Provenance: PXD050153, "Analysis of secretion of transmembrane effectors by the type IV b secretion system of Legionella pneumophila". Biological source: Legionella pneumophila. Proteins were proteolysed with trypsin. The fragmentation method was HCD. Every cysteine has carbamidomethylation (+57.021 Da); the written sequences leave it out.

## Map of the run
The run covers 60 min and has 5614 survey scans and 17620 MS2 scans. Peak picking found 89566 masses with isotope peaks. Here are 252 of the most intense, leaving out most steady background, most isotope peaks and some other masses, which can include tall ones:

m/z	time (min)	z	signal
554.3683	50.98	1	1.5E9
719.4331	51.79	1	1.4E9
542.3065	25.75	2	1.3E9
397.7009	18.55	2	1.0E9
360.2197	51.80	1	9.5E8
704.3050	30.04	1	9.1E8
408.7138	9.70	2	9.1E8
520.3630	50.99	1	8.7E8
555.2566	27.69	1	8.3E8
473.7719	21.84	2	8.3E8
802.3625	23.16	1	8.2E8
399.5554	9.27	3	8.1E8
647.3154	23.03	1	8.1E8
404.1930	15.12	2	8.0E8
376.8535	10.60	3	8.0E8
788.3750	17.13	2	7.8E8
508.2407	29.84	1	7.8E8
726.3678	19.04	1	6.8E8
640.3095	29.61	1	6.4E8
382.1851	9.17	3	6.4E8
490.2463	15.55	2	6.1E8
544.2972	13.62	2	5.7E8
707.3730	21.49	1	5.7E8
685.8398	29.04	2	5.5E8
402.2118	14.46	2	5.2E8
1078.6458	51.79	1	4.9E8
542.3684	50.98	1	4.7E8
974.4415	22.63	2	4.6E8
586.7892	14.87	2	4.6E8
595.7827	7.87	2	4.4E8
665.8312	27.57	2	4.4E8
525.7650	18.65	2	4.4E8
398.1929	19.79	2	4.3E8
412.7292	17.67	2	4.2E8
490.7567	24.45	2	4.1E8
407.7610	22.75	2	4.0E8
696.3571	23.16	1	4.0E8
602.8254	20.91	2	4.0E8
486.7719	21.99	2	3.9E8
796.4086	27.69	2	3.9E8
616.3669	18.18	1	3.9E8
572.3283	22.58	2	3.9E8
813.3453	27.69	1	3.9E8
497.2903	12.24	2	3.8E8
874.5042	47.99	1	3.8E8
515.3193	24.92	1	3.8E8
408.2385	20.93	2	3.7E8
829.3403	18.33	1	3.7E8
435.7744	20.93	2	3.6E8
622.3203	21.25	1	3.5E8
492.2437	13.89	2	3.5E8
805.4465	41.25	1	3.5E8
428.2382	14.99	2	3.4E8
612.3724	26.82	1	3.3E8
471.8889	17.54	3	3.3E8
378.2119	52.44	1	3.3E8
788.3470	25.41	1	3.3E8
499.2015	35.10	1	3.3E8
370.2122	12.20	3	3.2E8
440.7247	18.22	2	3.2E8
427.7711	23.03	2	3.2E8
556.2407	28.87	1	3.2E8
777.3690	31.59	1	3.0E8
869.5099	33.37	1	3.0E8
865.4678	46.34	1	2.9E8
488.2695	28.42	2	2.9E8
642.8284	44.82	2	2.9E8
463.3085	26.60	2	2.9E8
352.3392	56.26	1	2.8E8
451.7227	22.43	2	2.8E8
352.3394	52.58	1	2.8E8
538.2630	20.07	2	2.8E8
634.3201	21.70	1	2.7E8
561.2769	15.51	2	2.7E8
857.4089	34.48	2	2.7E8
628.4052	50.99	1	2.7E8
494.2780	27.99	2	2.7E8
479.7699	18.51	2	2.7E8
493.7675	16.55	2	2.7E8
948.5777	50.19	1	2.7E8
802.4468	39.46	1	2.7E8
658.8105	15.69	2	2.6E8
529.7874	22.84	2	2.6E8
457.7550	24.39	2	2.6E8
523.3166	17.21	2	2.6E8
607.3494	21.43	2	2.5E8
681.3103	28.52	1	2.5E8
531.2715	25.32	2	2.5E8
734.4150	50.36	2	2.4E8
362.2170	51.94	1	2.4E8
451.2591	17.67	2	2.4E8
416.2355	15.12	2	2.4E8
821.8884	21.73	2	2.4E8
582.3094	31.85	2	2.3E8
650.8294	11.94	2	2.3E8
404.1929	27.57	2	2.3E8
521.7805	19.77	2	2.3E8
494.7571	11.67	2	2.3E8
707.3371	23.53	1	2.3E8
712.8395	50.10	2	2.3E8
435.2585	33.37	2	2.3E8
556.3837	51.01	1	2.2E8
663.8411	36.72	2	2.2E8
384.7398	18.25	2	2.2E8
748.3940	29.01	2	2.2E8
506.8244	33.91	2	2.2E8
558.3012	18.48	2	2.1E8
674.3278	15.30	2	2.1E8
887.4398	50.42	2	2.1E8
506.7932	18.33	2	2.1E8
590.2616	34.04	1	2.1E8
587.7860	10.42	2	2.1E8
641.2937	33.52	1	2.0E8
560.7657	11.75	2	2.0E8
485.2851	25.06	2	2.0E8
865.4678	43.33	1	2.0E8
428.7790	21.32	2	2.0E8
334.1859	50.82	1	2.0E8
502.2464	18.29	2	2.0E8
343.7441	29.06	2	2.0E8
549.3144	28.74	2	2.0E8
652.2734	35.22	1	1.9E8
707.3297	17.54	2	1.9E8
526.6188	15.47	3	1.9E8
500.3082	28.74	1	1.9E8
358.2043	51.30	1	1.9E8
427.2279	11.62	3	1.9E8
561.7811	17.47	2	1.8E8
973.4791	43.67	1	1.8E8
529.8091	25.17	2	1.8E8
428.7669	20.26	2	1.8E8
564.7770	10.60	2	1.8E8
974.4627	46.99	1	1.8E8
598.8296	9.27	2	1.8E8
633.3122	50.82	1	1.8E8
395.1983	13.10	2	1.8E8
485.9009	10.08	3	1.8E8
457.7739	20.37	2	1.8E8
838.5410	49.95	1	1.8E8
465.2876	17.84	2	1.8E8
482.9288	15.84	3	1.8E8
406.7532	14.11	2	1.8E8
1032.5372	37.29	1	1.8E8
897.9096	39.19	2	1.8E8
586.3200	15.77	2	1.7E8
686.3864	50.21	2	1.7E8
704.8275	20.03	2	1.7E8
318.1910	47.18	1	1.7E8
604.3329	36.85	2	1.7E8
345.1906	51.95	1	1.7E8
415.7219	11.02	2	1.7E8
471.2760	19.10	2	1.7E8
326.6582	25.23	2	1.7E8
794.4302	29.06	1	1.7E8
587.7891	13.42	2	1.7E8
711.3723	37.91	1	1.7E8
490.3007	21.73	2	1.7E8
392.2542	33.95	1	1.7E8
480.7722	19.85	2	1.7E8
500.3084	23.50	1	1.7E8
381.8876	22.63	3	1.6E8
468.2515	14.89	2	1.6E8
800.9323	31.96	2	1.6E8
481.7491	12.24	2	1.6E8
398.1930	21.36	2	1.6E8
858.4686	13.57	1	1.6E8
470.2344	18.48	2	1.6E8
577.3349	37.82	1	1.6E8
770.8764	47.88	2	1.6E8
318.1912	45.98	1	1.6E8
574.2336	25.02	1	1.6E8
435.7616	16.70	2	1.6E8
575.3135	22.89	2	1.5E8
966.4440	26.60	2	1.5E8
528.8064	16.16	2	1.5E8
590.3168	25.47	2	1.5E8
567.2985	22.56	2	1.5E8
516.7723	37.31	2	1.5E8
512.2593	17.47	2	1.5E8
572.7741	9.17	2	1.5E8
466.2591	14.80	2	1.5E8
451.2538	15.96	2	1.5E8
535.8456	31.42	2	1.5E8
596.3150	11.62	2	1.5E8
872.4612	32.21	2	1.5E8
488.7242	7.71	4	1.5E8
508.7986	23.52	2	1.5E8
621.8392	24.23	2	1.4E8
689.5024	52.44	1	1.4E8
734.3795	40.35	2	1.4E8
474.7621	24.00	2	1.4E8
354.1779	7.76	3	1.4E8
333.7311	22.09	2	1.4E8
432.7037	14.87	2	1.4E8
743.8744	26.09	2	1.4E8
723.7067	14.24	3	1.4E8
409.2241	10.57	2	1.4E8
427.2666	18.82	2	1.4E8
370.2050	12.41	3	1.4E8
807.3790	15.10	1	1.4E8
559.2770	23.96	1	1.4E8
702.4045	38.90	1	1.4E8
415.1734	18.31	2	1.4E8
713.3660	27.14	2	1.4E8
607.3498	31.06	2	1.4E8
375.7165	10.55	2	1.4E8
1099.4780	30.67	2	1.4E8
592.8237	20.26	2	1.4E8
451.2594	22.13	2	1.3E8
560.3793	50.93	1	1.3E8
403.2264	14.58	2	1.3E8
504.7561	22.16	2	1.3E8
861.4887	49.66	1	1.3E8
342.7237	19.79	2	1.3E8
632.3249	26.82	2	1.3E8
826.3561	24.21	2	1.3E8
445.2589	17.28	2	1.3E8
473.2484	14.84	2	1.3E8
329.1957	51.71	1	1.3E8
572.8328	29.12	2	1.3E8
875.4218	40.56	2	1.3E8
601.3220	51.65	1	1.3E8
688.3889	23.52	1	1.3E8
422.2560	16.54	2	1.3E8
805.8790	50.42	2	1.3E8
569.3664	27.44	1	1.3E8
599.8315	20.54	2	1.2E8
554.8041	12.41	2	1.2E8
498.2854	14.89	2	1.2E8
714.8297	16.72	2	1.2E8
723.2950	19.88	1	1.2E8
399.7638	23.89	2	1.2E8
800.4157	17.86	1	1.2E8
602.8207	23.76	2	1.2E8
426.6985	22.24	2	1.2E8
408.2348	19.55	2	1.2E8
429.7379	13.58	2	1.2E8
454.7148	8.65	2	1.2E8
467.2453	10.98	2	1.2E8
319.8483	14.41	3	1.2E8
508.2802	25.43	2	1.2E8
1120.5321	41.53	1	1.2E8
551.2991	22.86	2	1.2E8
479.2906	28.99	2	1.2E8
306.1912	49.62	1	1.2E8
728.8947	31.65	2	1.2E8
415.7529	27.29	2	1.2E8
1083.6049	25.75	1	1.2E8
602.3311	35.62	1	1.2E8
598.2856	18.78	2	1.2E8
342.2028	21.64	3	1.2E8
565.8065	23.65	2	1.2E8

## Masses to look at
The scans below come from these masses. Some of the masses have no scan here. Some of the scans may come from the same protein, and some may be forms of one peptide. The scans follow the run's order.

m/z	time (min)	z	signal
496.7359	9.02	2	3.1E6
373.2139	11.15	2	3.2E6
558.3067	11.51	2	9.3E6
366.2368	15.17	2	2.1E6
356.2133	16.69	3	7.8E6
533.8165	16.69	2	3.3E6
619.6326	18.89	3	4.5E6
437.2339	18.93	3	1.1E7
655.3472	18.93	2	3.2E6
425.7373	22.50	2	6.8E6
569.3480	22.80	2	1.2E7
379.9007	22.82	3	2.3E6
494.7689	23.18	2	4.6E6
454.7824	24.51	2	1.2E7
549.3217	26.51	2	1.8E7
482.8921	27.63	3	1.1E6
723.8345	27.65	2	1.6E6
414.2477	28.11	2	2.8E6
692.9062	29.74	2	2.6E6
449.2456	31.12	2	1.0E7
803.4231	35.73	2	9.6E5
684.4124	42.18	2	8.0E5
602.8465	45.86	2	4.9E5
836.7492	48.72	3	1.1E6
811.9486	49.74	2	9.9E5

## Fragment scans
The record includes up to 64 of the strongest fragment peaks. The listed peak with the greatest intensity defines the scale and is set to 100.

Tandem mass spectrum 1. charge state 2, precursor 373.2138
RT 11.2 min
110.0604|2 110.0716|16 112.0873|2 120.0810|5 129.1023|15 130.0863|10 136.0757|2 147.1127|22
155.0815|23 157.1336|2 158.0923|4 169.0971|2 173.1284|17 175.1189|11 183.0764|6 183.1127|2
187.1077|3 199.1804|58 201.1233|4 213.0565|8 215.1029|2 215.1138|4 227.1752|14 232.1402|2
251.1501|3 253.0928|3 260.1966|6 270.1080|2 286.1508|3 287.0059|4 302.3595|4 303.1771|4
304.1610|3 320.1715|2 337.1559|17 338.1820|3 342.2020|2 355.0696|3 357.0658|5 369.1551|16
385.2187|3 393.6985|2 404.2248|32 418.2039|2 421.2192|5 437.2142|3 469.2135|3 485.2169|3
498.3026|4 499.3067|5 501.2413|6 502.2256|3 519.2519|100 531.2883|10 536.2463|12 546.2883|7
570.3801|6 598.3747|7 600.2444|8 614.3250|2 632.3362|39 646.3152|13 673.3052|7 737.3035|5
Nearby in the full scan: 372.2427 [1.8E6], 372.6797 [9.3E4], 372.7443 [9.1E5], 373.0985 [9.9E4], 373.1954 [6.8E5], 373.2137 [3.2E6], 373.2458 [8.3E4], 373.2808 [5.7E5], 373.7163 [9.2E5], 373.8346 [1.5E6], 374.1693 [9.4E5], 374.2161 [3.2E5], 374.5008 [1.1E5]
Candidate sequences: {"ILDTAGR": "confident"}
What each peak is: 175.1189 y1 +R, 232.1402 y2 +G, 303.1771 y3 +A, 404.2248 y4 +T, 519.2519 y5 +D, 632.3362 y6 +L, 227.1752 b2 +IL, 342.2020 b3 +D, 158.0923 y1-NH3, 215.1138 y2-NH3, 286.1508 y3-NH3, 501.2413 y5-H2O, 502.2256 y5-NH3, 614.3250 y6-H2O, 199.1804 a2, 112.0873 immonium R-NH3

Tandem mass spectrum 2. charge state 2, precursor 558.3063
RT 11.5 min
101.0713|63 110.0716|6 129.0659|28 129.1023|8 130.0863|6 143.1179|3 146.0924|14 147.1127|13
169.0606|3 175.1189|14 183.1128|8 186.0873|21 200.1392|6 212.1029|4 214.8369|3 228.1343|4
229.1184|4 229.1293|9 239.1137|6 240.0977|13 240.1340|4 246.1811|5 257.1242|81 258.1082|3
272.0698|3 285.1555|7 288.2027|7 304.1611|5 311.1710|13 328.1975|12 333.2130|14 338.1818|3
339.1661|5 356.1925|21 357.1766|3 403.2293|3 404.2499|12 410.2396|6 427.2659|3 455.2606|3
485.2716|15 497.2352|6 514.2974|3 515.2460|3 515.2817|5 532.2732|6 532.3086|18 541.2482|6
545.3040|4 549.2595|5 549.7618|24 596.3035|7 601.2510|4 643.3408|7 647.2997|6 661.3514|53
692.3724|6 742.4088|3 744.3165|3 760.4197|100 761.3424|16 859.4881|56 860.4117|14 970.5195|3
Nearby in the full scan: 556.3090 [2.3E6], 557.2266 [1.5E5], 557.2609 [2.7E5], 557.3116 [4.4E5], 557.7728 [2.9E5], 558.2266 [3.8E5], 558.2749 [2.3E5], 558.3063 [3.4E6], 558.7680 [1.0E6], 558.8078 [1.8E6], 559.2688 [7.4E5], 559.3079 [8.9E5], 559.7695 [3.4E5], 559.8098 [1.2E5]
Candidate sequences: {"AGQVVEQASVK": "confident"}
What each peak is: 147.1127 y1 +K, 246.1811 y2 +V, 333.2130 y3 +S, 404.2499 y4 +A, 532.3086 y5 +Q, 661.3514 y6 +E, 760.4197 y7 +V, 859.4881 y8 +V, 129.0659 b2 +AG, 257.1242 b3 +Q, 356.1925 b4 +V, 455.2606 b5 +V, 129.1023 y1-H2O, 130.0863 y1-NH3, 514.2974 y5-H2O, 515.2817 y5-NH3, 643.3408 y6-H2O, 742.4088 y7-H2O, 970.5195 y9-NH3, 485.2716 y9-H2O^2+, 239.1137 b3-H2O, 240.0977 b3-NH3, 338.1818 b4-H2O, 339.1661 b4-NH3, 101.0713 a2, 229.1293 a3, 328.1975 a4, 427.2659 a5, 186.0873 internal GQ, 200.1392 internal QV-CO, 228.1343 internal QV, 229.1184 internal VE, 258.1082 internal EQ, 285.1555 internal GQV, 357.1766 internal VEQ

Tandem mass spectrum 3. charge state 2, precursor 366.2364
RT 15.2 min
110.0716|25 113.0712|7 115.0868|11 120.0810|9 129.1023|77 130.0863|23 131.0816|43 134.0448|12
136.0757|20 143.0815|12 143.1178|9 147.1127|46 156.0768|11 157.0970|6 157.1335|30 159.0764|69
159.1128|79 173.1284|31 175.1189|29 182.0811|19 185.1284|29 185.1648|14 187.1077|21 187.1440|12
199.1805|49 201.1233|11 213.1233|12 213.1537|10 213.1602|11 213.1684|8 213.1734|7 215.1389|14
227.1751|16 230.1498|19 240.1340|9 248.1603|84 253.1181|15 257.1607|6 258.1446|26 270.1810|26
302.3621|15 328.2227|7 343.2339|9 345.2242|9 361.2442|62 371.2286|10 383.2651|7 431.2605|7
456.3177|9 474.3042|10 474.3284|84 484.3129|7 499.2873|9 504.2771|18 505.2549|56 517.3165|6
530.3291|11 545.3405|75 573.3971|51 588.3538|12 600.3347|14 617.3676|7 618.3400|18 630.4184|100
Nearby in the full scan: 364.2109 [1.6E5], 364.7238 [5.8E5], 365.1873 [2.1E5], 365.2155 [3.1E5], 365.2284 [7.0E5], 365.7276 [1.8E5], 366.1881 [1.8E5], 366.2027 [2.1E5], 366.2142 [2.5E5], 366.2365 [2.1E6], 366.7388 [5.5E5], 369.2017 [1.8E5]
Candidate sequences: {"TGVILTK": "confident"}
What each peak is: 147.1127 y1 +K, 248.1603 y2 +T, 361.2442 y3 +L, 474.3284 y4 +I, 573.3971 y5 +V, 630.4184 y6 +G, 159.0764 b2 +TG, 258.1446 b3 +V, 371.2286 b4 +I, 484.3129 b5 +L, 129.1023 y1-H2O, 130.0863 y1-NH3, 343.2339 y3-H2O, 456.3177 y4-H2O, 240.1340 b3-H2O, 131.0816 a2, 230.1498 a3, 157.0970 internal GV, 185.1648 internal VI-CO, 187.1440 internal LT-CO, 199.1805 internal IL-CO, 213.1602 internal VI, 215.1389 internal LT, 227.1751 internal IL, 270.1810 internal GVI, 328.2227 internal ILT, 383.2651 internal GVIL

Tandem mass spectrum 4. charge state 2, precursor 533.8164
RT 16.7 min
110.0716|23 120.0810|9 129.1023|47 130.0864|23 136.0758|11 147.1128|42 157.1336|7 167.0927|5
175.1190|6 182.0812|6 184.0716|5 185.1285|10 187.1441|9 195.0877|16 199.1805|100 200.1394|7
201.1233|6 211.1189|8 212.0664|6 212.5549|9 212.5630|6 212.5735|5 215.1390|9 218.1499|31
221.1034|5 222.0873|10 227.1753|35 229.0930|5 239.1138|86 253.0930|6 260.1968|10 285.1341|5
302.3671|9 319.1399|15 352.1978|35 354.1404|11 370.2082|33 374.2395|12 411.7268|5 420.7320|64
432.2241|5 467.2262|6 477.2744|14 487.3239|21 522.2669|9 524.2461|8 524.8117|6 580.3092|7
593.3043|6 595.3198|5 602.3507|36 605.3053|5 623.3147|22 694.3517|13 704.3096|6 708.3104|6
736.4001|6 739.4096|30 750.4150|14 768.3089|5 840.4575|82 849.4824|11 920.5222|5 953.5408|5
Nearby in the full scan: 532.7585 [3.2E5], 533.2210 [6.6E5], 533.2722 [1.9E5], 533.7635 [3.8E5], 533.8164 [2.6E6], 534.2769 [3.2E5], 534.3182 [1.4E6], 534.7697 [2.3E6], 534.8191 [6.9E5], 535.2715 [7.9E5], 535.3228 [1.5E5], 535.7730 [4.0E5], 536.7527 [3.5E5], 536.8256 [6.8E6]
Candidate sequences: {"LITHDLGVAK": "confident"}
What each peak is: 147.1128 y1 +K, 218.1499 y2 +A, 374.2395 y4 +GV, 487.3239 y5 +L, 602.3507 y6 +D, 739.4096 y7 +H, 370.2082 y7^2+, 840.4575 y8 +T, 420.7320 y8^2+, 953.5408 y9 +I, 477.2744 y9^2+, 227.1753 b2 +LI, 580.3092 b5 +THD, 750.4150 b7 +LG, 849.4824 b8 +V, 920.5222 b9 +A, 129.1023 y1-H2O, 130.0864 y1-NH3, 200.1394 y2-H2O, 201.1233 y2-NH3, 411.7268 y8-H2O^2+, 199.1805 a2, 524.8117 parent-H2O^2+, 187.1441 internal IT-CO, 211.1189 internal TH-CO, 215.1390 internal IT, 221.1034 internal TH-H2O, 239.1138 internal TH, 253.0930 internal HD, 352.1978 internal ITH, 354.1404 internal THD, 467.2262 internal ITHD, 110.0716 immonium H

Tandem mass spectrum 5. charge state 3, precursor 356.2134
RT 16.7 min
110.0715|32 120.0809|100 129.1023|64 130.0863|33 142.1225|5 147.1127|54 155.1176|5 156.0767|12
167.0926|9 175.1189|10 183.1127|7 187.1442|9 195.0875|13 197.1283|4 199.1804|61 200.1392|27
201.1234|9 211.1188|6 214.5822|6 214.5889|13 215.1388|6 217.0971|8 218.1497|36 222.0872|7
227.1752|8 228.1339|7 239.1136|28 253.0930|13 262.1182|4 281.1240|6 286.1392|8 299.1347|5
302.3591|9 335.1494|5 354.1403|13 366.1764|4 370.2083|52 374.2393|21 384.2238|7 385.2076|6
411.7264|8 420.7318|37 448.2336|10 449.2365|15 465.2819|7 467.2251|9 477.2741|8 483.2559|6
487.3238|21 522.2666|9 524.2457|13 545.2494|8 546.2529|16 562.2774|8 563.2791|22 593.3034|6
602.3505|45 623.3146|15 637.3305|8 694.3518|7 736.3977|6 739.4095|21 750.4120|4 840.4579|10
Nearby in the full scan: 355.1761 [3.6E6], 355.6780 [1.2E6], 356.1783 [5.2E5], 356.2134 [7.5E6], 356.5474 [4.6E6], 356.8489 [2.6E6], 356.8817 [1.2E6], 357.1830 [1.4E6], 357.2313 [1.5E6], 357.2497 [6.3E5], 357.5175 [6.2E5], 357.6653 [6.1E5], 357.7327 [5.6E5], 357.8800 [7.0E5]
The same neutral mass as scan 4, at another charge and at about the same time. Recurring here: scan 4's y4, y5, y6, y7, y7^2+, y8, y8^2+ and y9^2+.
Candidate sequences: {"LITHDLGVAK": "confident"}
What each peak is: 147.1127 y1 +K, 218.1497 y2 +A, 374.2393 y4 +GV, 487.3238 y5 +L, 602.3505 y6 +D, 739.4095 y7 +H, 370.2083 y7^2+, 840.4579 y8 +T, 420.7318 y8^2+, 477.2741 y9^2+ +I, 227.1752 b2 +LI, 465.2819 b4 +TH, 750.4120 b7 +DLG, 129.1023 y1-H2O, 130.0863 y1-NH3, 200.1392 y2-H2O, 201.1234 y2-NH3, 411.7264 y8-H2O^2+, 199.1804 a2, 187.1442 internal IT-CO, 197.1283 internal IT-H2O, 211.1188 internal TH-CO, 215.1388 internal IT, 228.1339 internal GVA, 239.1136 internal TH, 253.0930 internal HD, 286.1392 internal DLG, 354.1403 internal THD, 366.1764 internal HDL, 385.2076 internal DLGV, 467.2251 internal ITHD, 110.0715 immonium H

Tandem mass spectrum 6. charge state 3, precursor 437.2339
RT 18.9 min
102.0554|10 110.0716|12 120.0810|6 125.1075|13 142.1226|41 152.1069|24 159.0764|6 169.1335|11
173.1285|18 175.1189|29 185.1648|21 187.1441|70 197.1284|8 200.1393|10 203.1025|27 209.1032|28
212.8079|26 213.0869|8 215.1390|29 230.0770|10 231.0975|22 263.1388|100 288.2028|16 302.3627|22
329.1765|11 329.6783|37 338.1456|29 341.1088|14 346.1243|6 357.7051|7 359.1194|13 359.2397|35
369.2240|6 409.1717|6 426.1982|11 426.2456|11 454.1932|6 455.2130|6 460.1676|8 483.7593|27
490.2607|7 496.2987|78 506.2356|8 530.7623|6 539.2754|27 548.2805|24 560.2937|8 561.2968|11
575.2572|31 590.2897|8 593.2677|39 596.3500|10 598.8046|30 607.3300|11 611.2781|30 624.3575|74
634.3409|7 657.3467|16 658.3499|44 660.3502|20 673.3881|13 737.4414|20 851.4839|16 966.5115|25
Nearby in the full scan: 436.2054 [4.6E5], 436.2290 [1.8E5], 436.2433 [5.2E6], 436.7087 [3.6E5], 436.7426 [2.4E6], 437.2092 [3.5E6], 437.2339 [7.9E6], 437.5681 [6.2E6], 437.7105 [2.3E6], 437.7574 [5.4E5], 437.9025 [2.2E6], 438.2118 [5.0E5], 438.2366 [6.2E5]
Candidate sequences: {"LTEDNIQHALR": "confident"}
What each peak is: 175.1189 y1 +R, 288.2028 y2 +L, 359.2397 y3 +A, 496.2987 y4 +H, 624.3575 y5 +Q, 737.4414 y6 +I, 369.2240 y6^2+, 851.4839 y7 +N, 426.2456 y7^2+, 966.5115 y8 +D, 483.7593 y8^2+, 548.2805 y9^2+ +E, 598.8046 y10^2+ +T, 215.1390 b2 +LT, 607.3300 y5-NH3, 539.2754 y9-H2O^2+, 590.2897 y10-NH3^2+, 197.1284 b2-H2O, 187.1441 a2, 203.1025 internal TE-CO, 209.1032 internal HA, 213.0869 internal TE-H2O, 230.0770 internal DN, 231.0975 internal TE, 341.1088 internal EDN-H2O, 346.1243 internal TED, 359.1194 internal EDN, 460.1676 internal TEDN, 102.0554 immonium E, 110.0716 immonium H

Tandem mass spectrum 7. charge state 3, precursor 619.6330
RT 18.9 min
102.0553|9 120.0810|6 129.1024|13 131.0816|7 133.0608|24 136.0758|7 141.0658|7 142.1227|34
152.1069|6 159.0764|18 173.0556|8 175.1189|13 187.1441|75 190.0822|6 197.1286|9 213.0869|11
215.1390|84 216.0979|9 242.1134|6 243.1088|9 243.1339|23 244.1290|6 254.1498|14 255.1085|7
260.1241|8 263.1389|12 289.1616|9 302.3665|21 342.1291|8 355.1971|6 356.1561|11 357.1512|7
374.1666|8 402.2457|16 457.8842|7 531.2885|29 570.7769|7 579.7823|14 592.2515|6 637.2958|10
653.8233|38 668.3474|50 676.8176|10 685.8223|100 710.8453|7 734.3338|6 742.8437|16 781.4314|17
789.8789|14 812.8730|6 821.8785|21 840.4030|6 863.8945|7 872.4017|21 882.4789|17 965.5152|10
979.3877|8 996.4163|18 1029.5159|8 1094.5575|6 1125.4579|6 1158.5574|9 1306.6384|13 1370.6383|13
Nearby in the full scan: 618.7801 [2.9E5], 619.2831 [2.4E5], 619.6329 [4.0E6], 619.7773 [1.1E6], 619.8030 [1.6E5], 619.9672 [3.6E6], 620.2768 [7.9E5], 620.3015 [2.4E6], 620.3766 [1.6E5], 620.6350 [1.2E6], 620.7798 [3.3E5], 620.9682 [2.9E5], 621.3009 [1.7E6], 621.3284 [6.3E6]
Candidate sequences: {"ITGTNPDEM[Oxidation]TLHELNR": "confident"}
What each peak is: 175.1189 y1 +R, 289.1616 y2 +N, 402.2457 y3 +L, 531.2885 y4 +E, 668.3474 y5 +H, 781.4314 y6 +L, 882.4789 y7 +T, 1029.5159 y8 +M[Oxidation], 1158.5574 y9 +E, 579.7823 y9^2+, 637.2958 y10^2+ +D, 1370.6383 y11 +P, 685.8223 y11^2+, 742.8437 y12^2+ +N, 821.8785 y14^2+ +GT, 872.4017 y15^2+ +T, 215.1390 b2 +IT, 965.5152 y8-CH4SO, 1094.5575 y9-CH4SO, 570.7769 y9-H2O^2+, 1306.6384 y11-CH4SO, 653.8233 y11-CH4SO^2+, 676.8176 y11-H2O^2+, 710.8453 y12-CH4SO^2+, 734.3338 y12-NH3^2+, 789.8789 y14-CH4SO^2+, 812.8730 y14-H2O^2+, 840.4030 y15-CH4SO^2+, 863.8945 y15-NH3^2+, 197.1286 b2-H2O, 254.1498 b3-H2O, 355.1971 b4-H2O, 187.1441 a2, 131.0816 internal TG-CO, 141.0658 internal TG-H2O, 159.0764 internal TG, 213.0869 internal PD, 216.0979 internal TN, 242.1134 internal TGT-H2O, 243.1339 internal EL, 260.1241 internal TGT, 342.1291 internal PDE, 374.1666 internal TGTN, 102.0553 immonium E

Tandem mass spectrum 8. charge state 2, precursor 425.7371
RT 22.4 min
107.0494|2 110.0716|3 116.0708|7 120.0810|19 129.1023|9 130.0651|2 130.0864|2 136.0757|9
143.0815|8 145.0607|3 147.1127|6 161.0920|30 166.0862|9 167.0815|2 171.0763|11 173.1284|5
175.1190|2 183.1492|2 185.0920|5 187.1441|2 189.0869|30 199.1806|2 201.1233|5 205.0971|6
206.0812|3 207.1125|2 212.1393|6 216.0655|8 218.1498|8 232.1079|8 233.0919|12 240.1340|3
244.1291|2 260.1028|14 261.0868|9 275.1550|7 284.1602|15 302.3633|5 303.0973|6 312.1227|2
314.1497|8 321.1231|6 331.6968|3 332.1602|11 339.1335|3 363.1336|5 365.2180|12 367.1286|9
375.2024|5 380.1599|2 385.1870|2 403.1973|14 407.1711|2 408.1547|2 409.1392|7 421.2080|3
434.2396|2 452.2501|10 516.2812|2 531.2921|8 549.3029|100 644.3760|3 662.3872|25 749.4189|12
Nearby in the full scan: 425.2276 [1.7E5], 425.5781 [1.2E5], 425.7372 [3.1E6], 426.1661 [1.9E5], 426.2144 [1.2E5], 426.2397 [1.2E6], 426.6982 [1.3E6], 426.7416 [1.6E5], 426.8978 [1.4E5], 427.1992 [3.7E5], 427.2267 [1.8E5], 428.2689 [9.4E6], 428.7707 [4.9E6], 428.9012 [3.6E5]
Candidate sequences: {"TSLPSFAK": "confident"}
What each peak is: 147.1127 y1 +K, 218.1498 y2 +A, 365.2180 y3 +F, 452.2501 y4 +S, 549.3029 y5 +P, 275.1550 y5^2+, 662.3872 y6 +L, 331.6968 y6^2+, 749.4189 y7 +S, 189.0869 b2 +TS, 129.1023 y1-H2O, 130.0864 y1-NH3, 201.1233 y2-NH3, 434.2396 y4-H2O, 531.2921 y5-H2O, 644.3760 y6-H2O, 171.0763 b2-H2O, 284.1602 b3-H2O, 161.0920 a2, 167.0815 internal PS-H2O, 185.0920 internal PS, 314.1497 internal PSF-H2O, 332.1602 internal PSF, 403.1973 internal PSFA, 120.0810 immonium F

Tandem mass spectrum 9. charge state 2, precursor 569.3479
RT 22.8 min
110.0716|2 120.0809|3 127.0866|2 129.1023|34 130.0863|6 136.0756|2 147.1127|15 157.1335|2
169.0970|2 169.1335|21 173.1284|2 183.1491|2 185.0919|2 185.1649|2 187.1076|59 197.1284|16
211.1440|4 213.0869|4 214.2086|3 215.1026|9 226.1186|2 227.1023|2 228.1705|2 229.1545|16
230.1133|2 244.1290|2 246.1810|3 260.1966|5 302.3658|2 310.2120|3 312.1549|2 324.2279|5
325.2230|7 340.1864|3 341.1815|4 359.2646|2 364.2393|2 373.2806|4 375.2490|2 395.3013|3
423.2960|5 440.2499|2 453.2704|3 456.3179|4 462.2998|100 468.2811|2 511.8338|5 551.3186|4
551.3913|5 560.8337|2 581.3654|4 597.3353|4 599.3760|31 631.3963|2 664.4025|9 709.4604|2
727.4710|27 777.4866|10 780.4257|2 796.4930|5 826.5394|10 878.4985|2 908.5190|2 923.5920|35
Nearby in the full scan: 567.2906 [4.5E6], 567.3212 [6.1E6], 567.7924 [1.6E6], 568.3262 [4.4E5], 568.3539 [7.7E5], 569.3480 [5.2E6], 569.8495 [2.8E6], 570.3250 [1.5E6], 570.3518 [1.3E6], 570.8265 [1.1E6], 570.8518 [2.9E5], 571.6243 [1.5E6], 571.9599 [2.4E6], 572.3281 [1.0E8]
Candidate sequences: {"DVPVKPEILK": "confident"}
What each peak is: 147.1127 y1 +K, 260.1966 y2 +L, 373.2806 y3 +I, 599.3760 y5 +PE, 727.4710 y6 +K, 364.2393 y6^2+, 826.5394 y7 +V, 923.5920 y8 +P, 462.2998 y8^2+, 511.8338 y9^2+ +V, 215.1026 b2 +DV, 312.1549 b3 +P, 878.4985 b8, 129.1023 y1-H2O, 130.0863 y1-NH3, 581.3654 y5-H2O, 709.4604 y6-H2O, 187.1076 a2, 560.8337 parent-NH3^2+, 169.1335 internal VP-CO, 197.1284 internal VP, 227.1023 internal PE, 228.1705 internal VK, 325.2230 internal PVK, 340.1864 internal PEI, 453.2704 internal PEIL, 468.2811 internal KPEI, 551.3186 internal PVKPE, 664.4025 internal PVKPEI

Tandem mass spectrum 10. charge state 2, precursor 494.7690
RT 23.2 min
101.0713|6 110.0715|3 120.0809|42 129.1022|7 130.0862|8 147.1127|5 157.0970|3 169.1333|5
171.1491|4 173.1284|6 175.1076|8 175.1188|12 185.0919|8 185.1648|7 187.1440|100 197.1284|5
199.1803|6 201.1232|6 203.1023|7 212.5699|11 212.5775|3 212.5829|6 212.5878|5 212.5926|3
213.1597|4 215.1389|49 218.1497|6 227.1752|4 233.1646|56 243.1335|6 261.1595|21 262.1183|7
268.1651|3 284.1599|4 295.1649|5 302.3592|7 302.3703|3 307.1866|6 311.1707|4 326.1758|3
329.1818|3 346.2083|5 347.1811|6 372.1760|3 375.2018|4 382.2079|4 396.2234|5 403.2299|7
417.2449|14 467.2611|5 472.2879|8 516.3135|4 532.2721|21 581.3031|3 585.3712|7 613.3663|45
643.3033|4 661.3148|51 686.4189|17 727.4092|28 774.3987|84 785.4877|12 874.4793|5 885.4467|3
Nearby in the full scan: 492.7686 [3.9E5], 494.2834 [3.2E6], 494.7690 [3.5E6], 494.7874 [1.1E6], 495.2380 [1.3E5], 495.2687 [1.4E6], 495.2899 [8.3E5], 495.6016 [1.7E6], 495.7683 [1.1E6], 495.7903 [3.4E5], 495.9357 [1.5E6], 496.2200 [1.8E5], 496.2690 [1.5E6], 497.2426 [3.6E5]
Candidate sequences: {"TLIEEVER": "confident"}
What each peak is: 175.1188 y1 +R, 403.2299 y3 +VE, 532.2721 y4 +E, 661.3148 y5 +E, 774.3987 y6 +I, 215.1389 b2 +TL, 643.3033 y5-H2O, 197.1284 b2-H2O, 187.1440 a2, 199.1803 internal LI-CO, 227.1752 internal LI, 243.1335 internal IE, 372.1760 internal IEE

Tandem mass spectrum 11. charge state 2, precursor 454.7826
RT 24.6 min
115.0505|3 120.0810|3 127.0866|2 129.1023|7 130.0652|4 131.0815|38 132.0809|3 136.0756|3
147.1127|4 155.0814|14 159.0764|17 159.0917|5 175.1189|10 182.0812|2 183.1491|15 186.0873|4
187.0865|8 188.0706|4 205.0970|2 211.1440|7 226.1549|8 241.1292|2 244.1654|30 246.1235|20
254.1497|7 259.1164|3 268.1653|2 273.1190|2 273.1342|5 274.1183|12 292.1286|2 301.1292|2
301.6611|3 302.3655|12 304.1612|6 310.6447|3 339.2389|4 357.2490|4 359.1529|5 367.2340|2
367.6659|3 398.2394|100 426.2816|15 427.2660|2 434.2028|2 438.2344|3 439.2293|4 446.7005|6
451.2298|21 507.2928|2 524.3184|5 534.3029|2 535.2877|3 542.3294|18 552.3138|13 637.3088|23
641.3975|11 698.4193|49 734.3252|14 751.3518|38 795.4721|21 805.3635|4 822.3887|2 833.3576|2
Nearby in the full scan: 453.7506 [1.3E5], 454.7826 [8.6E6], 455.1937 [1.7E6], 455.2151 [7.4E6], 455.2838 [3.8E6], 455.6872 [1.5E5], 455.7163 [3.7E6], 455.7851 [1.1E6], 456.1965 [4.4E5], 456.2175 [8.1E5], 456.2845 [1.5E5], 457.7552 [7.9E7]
Candidate sequences: {"LPGVGQLPK": "confident"}
What each peak is: 147.1127 y1 +K, 244.1654 y2 +P, 357.2490 y3 +L, 542.3294 y5 +GQ, 641.3975 y6 +V, 698.4193 y7 +G, 795.4721 y8 +P, 398.2394 y8^2+, 211.1440 b2 +LP, 268.1653 b3 +G, 367.2340 b4 +V, 552.3138 b6 +GQ, 129.1023 y1-H2O, 226.1549 y2-H2O, 339.2389 y3-H2O, 534.3029 b6-H2O, 535.2877 b6-NH3, 183.1491 a2, 524.3184 a6, 127.0866 internal PG-CO, 155.0814 internal PG, 186.0873 internal GQ, 254.1497 internal PGV, 439.2293 internal PGVGQ
Further peaks fit a co-eluting peptide: SANWFER, 2+, precursor 455.22. Ions: 159.0764 b2, 175.1189 y1, 273.1190 b3, 304.1612 y2, 451.2298 y3, 637.3088 y4, 751.3518 y5, 822.3887 y6

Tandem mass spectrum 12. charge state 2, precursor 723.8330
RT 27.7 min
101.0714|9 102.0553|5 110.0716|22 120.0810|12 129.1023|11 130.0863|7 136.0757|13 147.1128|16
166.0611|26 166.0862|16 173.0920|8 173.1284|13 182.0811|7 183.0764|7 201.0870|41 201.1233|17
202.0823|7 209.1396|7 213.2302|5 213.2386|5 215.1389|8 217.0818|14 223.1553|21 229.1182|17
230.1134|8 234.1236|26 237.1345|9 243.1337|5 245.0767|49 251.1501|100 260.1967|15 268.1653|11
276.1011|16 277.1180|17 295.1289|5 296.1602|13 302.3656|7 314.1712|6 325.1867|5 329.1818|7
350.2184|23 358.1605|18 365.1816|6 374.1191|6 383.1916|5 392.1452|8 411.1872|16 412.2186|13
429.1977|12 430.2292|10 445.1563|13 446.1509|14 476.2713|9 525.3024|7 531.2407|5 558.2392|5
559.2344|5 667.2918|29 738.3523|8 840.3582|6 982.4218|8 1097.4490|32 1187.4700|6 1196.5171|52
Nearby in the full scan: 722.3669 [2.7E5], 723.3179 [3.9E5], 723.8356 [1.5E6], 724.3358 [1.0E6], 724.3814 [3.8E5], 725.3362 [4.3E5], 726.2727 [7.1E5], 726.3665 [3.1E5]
Candidate sequences: {"LHVDEDMMSEIK": "confident"}
What each peak is: 147.1128 y1 +K, 260.1967 y2 +I, 476.2713 y4 +SE, 738.3523 y6 +MM, 982.4218 y8 +ED, 1097.4490 y9 +D, 1196.5171 y10 +V, 667.2918 y11^2+ +H, 251.1501 b2 +LH, 350.2184 b3 +V, 840.3582 b7, 1187.4700 b10 +MSE, 129.1023 y1-H2O, 130.0863 y1-NH3, 223.1553 a2, 102.0553 immonium E, 110.0716 immonium H

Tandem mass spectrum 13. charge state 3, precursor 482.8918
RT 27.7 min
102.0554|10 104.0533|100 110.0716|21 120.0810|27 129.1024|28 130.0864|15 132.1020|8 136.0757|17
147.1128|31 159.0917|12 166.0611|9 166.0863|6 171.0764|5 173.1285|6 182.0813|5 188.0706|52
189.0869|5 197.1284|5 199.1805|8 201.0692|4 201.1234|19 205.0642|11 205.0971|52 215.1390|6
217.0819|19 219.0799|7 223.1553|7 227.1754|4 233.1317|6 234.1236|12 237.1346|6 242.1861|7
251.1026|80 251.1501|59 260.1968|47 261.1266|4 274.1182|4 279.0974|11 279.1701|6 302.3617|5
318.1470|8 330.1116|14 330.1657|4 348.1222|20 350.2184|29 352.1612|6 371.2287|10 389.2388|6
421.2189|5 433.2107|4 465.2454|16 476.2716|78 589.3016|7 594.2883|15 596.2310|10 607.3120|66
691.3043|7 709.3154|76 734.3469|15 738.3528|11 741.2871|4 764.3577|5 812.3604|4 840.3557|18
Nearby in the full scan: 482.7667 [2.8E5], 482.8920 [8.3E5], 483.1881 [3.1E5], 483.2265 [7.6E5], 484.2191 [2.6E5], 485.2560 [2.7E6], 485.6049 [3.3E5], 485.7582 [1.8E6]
Same neutral mass as scan 12, at another charge and at about the same time. Shared peaks include scan 12's b2, b3, b7, y1, y2, y4 and y6.
Candidate sequences: {"LHVDEDMMSEIK": "confident"}
What each peak is: 147.1128 y1 +K, 260.1968 y2 +I, 389.2388 y3 +E, 476.2716 y4 +S, 607.3120 y5 +M, 738.3528 y6 +M, 251.1501 b2 +LH, 350.2184 b3 +V, 465.2454 b4 +D, 594.2883 b5 +E, 709.3154 b6 +D, 840.3557 b7 +M, 129.1024 y1-H2O, 130.0864 y1-NH3, 242.1861 y2-H2O, 371.2287 y3-H2O, 589.3016 y5-H2O, 691.3043 b6-H2O, 223.1553 a2, 812.3604 a7, 189.0869 internal SE-CO, 201.0692 internal MS-H2O, 217.0819 internal SE, 219.0799 internal MS, 237.1346 internal HV, 330.1116 internal MSE-H2O, 330.1657 internal SEI, 348.1222 internal MSE, 352.1612 internal HVD, 102.0554 immonium E, 104.0533 immonium M, 110.0716 immonium H

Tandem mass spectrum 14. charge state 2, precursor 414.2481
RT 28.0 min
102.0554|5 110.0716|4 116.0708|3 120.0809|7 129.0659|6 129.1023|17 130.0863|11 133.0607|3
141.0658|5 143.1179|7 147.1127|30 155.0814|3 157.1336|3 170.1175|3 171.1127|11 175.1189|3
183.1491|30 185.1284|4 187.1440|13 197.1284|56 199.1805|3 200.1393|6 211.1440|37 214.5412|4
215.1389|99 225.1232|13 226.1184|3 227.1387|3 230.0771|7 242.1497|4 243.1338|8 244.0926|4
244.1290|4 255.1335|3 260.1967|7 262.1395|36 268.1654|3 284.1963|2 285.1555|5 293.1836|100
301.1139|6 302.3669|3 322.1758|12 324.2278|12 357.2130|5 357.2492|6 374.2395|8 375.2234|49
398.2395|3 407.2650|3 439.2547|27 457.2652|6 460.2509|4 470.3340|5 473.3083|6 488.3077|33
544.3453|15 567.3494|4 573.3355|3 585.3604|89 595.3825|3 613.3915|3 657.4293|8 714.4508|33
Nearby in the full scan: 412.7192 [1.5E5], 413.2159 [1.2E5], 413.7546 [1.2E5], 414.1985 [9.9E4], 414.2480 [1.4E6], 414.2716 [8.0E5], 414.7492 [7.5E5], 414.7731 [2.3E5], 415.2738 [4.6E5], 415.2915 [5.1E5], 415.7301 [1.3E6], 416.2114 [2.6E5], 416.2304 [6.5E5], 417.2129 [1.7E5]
Candidate sequences: {"ELPLLDK": "probable"}
What each peak is: 147.1127 y1 +K, 262.1395 y2 +D, 375.2234 y3 +L, 488.3077 y4 +L, 585.3604 y5 +P, 293.1836 y5^2+, 243.1338 b2 +EL, 129.1023 y1-H2O, 130.0863 y1-NH3, 244.1290 y2-H2O, 357.2130 y3-H2O, 567.3494 y5-H2O, 225.1232 b2-H2O, 322.1758 b3-H2O, 102.0554 a1, 215.1389 a2, 183.1491 internal LP-CO, 211.1440 internal LP, 324.2278 internal LPL, 439.2547 internal PLLD

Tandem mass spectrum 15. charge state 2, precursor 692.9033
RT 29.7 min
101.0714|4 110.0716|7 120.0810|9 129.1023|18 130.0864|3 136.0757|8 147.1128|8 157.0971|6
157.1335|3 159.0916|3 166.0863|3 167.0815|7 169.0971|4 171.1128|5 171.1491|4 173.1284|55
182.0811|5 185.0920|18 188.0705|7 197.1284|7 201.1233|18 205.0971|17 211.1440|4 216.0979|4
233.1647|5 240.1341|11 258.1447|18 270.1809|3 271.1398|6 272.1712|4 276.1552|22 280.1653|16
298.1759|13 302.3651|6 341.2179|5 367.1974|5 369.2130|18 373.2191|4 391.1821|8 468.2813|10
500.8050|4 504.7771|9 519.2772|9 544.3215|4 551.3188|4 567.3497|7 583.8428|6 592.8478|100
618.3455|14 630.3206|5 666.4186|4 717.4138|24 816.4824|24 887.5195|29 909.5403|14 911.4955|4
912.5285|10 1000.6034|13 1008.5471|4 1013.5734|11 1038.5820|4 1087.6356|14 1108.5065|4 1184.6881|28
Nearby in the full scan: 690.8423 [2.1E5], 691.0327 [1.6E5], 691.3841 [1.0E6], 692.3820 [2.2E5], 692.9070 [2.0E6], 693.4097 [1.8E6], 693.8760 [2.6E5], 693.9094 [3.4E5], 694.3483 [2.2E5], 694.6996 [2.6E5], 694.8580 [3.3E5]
Candidate sequences: {"VSALTGGQALLTPR selected as M+1": "likely"}
What each peak is: 272.1712 y2 +PR, 373.2191 y3 +T, 912.5285 y9, 1013.5734 y10 +T, 258.1447 b3 +VSA, 169.0971 b2-H2O, 240.1341 b3-H2O, 101.0714 immonium Q

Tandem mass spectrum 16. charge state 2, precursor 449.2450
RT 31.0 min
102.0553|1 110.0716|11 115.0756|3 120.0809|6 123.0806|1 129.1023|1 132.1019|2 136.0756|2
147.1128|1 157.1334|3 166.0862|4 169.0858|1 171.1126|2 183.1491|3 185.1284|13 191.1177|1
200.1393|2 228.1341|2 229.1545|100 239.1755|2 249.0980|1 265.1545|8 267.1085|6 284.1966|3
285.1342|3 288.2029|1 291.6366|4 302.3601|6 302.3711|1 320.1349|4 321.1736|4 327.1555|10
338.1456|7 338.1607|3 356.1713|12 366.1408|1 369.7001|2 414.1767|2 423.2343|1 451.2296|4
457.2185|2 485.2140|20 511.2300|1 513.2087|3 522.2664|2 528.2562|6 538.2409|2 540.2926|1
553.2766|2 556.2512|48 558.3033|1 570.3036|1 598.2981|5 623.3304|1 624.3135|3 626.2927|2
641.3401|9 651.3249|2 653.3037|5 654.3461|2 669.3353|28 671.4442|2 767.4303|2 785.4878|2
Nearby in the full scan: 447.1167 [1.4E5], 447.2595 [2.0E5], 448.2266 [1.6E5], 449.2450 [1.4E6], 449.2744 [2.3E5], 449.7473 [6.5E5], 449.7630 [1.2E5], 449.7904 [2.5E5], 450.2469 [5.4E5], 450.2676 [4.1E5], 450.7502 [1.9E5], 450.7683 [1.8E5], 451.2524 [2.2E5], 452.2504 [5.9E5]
Candidate sequences: {"AFHEALPL": "confident"}
What each peak is: 132.1019 y1 +L, 229.1545 y2 +P, 356.1713 b3 +AFH, 485.2140 b4 +E, 556.2512 b5 +A, 669.3353 b6 +L, 338.1607 b3-H2O, 538.2409 b5-H2O, 651.3249 b6-H2O, 191.1177 a2, 457.2185 a4, 528.2562 a5, 641.3401 a6, 157.1334 internal AL-CO, 185.1284 internal AL, 249.0980 internal HE-H2O, 267.1085 internal HE, 285.1342 internal FH, 320.1349 internal HEA-H2O, 338.1456 internal HEA, 414.1767 internal FHE, 451.2296 internal HEAL, 102.0553 immonium E, 110.0716 immonium H, 120.0809 immonium F

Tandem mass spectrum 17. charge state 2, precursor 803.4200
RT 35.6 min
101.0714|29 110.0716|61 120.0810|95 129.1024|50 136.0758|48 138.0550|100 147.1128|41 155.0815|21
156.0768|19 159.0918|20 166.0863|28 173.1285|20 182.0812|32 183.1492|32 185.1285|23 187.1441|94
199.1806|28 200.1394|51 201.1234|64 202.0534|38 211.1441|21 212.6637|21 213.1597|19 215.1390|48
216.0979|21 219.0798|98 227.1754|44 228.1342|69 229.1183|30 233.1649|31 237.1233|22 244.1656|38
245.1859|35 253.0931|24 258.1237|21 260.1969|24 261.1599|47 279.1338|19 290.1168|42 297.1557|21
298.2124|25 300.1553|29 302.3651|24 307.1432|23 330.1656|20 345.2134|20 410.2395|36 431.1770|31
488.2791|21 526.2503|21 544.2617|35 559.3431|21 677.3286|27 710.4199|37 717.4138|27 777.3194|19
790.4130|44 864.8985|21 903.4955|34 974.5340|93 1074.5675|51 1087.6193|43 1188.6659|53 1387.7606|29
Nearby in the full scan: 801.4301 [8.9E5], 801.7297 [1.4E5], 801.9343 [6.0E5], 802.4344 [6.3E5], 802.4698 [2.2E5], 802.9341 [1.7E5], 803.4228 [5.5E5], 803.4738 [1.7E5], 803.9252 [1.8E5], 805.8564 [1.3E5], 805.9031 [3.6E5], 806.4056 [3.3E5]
Candidate sequences: {"AM[Oxidation]AQTIAIINSMTPK": "confident"}
What each peak is: 147.1128 y1 +K, 244.1656 y2 +P, 345.2134 y3 +T, 677.3286 y6 +NSM, 790.4130 y7 +I, 903.4955 y8 +I, 974.5340 y9 +A, 1087.6193 y10 +I, 1188.6659 y11 +T, 1387.7606 y13 +AQ, 219.0798 b2 +AM[Oxidation], 290.1168 b3 +A, 129.1024 y1-H2O, 155.0815 b2-CH4SO, 298.2124 internal IAI, 101.0714 immonium Q

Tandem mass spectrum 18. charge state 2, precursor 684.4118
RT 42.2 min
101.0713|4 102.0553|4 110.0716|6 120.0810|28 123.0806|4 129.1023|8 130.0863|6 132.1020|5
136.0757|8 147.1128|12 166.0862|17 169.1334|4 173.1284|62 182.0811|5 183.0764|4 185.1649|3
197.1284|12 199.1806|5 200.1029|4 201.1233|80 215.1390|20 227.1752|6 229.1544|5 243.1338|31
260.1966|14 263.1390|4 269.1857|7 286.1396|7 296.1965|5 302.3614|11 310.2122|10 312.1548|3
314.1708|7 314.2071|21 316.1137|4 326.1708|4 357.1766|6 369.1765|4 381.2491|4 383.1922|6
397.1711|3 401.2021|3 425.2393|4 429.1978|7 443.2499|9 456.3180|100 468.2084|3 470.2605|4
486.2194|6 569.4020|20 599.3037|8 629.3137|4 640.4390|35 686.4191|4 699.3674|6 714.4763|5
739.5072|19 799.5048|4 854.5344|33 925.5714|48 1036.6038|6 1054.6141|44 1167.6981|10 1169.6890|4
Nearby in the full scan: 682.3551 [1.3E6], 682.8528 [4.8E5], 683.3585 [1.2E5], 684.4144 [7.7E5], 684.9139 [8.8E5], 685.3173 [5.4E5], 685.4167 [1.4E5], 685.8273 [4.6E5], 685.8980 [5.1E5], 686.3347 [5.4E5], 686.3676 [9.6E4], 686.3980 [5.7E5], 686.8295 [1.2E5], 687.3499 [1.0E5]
Candidate sequences: {"SLIEADVALPVIK": "confident"}
What each peak is: 147.1128 y1 +K, 260.1966 y2 +I, 456.3180 y4 +PV, 569.4020 y5 +L, 640.4390 y6 +A, 739.5072 y7 +V, 854.5344 y8 +D, 925.5714 y9 +A, 1054.6141 y10 +E, 1167.6981 y11 +I, 201.1233 b2 +SL, 314.2071 b3 +I, 443.2499 b4 +E, 629.3137 b6 +AD, 129.1023 y1-H2O, 130.0863 y1-NH3, 1036.6038 y10-H2O, 296.1965 b3-H2O, 425.2393 b4-H2O, 173.1284 a2, 169.1334 internal PV-CO, 197.1284 internal PV, 199.1806 internal LI-CO, 215.1390 internal IE-CO, 227.1752 internal LI, 243.1338 internal IE, 286.1396 internal ADV, 310.2122 internal LPV, 314.1708 internal IEA, 316.1137 internal EAD, 357.1766 internal ADVA, 381.2491 internal VALP, 429.1978 internal IEAD, 102.0553 immonium E

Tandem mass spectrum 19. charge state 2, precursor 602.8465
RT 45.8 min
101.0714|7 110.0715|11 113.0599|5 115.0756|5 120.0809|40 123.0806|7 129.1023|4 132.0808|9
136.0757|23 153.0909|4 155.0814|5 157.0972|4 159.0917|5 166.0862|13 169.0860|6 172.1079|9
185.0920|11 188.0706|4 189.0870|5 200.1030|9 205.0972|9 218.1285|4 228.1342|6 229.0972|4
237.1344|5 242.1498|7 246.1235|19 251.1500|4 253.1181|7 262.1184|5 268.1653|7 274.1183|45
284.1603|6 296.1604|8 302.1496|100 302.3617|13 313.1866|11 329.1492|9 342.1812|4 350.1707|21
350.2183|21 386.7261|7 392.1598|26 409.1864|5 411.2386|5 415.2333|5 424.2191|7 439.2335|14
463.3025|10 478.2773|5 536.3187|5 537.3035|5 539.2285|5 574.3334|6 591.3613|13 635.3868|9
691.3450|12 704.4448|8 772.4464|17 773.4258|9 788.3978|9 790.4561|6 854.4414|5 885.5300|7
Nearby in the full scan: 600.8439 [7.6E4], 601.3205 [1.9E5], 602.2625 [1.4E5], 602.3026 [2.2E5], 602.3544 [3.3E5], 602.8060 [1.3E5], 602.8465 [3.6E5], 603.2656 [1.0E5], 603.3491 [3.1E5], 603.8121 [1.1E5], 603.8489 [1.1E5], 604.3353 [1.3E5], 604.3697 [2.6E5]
Candidate sequences: none found

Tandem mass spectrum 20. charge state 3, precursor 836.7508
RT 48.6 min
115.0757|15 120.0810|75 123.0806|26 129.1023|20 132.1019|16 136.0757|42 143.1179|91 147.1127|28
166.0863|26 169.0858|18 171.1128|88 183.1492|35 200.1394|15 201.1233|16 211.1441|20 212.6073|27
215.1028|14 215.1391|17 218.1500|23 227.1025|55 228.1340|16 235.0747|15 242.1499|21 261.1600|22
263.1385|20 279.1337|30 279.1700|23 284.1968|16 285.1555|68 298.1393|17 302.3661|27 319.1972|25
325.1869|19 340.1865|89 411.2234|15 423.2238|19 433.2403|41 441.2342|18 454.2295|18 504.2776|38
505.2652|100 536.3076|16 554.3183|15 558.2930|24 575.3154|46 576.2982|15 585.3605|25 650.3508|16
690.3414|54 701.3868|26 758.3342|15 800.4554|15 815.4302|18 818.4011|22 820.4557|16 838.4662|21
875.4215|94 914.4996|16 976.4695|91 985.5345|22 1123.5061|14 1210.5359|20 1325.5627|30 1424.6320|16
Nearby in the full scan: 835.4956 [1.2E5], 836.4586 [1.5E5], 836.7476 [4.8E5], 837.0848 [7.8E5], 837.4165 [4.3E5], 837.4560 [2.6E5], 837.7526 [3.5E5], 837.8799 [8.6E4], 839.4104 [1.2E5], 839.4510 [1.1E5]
Candidate sequences: {"AVNPIETLFVVDSM[Oxidation]TGQDAANTAK": "confident"}
What each peak is: 147.1127 y1 +K, 218.1500 y2 +A, 319.1972 y3 +T, 433.2403 y4 +N, 504.2776 y5 +A, 575.3154 y6 +A, 690.3414 y7 +D, 818.4011 y8 +Q, 875.4215 y9 +G, 976.4695 y10 +T, 1123.5061 y11 +M[Oxidation], 1210.5359 y12 +S, 1325.5627 y13 +D, 1424.6320 y14 +V, 171.1128 b2 +AV, 285.1555 b3 +N, 838.4662 b8, 985.5345 b9 +F, 129.1023 y1-H2O, 200.1394 y2-H2O, 201.1233 y2-NH3, 558.2930 y6-NH3, 820.4557 b8-H2O, 143.1179 a2, 183.1492 internal PI-CO, 211.1441 internal PI, 215.1028 internal VD, 215.1391 internal TL, 235.0747 internal SM[Oxidation], 261.1600 internal LF, 325.1869 internal NPI, 340.1865 internal PIE, 441.2342 internal PIET, 454.2295 internal NPIE, 554.3183 internal PIETL, 701.3868 internal PIETLF, 120.0810 immonium F

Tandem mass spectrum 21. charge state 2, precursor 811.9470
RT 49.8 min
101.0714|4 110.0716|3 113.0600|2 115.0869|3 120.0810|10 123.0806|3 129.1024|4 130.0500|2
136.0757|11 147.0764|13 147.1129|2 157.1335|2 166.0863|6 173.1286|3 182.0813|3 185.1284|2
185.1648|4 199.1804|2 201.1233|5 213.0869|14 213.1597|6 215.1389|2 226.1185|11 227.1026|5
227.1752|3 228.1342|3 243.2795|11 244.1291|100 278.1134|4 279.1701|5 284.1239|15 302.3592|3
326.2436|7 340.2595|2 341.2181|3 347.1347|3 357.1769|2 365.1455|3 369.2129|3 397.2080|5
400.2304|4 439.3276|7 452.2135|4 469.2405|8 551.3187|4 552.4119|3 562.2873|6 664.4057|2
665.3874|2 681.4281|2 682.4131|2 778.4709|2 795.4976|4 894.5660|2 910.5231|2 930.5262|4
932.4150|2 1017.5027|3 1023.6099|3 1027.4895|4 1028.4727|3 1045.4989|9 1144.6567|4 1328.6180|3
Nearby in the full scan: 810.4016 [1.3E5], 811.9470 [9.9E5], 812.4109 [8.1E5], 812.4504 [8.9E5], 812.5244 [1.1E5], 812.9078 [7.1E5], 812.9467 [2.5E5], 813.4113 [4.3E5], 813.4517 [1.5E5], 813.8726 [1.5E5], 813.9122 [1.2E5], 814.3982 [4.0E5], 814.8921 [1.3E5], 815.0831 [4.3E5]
Candidate sequences: {"VILLLNEVEMPQPQ": "confident"}
What each peak is: 147.0764 y1 +Q, 244.1291 y2 +P, 469.2405 y4 +PQ, 213.1597 b2 +VI, 326.2436 b3 +L, 439.3276 b4 +L, 552.4119 b5 +L, 795.4976 b7 +NE, 894.5660 b8 +V, 1023.6099 b9 +E, 130.0500 y1-NH3, 226.1185 y2-H2O, 227.1026 y2-NH3, 452.2135 y4-NH3, 778.4709 b7-NH3, 185.1648 a2, 199.1804 internal IL-CO, 227.1752 internal IL, 228.1342 internal LN, 340.2595 internal ILL, 341.2181 internal LLN, 357.1769 internal LNE, 101.0714 immonium Q

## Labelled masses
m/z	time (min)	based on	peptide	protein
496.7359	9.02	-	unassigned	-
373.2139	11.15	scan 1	ILDTAGR	ffh
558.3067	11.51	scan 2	AGQVVEQASVK	ABC-type dipeptide transporter (A0AAN5T0W8)
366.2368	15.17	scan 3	TGVILTK	ffh
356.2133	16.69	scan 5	LITHDLGVAK	ABC-type dipeptide transporter (A0AAN5T0W8)
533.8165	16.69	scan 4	LITHDLGVAK	ABC-type dipeptide transporter (A0AAN5T0W8)
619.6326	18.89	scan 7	ITGTNPDEM[Oxidation]TLHELNR	lptG
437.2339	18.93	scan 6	LTEDNIQHALR	ffh
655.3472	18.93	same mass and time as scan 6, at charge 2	LTEDNIQHALR	ffh
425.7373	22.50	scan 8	TSLPSFAK	ABC-type dipeptide transporter (A0AAN5T0W8)
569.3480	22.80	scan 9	DVPVKPEILK	lptG
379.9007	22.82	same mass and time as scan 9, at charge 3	DVPVKPEILK	lptG
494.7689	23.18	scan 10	TLIEEVER	ffh
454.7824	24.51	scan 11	LPGVGQLPK	ffh
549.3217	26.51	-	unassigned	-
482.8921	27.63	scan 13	LHVDEDMMSEIK	ffh
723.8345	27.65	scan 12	LHVDEDMMSEIK	ffh
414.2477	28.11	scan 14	ELPLLDK	ABC-type dipeptide transporter (A0AAN5T0W8)
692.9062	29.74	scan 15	VSALTGGQALLTPR selected as M+1 (uncertain)	lptG, if the peptide is right
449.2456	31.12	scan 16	AFHEALPL	ffh
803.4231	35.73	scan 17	AM[Oxidation]AQTIAIINSMTPK	ffh
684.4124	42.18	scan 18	SLIEADVALPVIK	ffh
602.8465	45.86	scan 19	unassigned	-
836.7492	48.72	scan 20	AVNPIETLFVVDSM[Oxidation]TGQDAANTAK	ffh
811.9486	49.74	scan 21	VILLLNEVEMPQPQ	ABC-type dipeptide transporter (A0AAN5T0W8)

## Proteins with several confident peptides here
- Scans 1, 3, 6, 10, 11, 12, 13, 16, 17, 18 and 20: 10 peptides of Signal recognition particle protein (ffh, Q5ZYH2). These scans cover residues 22-32, 37-49, 188-206, 211-249, 302-309, 354-362 and 372-386 of its 458 residues.
- Scans 2, 4, 5, 8, 14 and 21: 5 peptides of ABC-type dipeptide transporter (JBJ86_09200, A0AAN5T0W8). These scans cover residues 137-150, 215-224, 235-245, 261-268 and 328-334 of its 606 residues.
- Scans 7 and 9: 2 peptides of Permease (lptG, A0A128NSS4). These scans cover residues 227-252 of its 356 residues. Scan 15 may belong here too.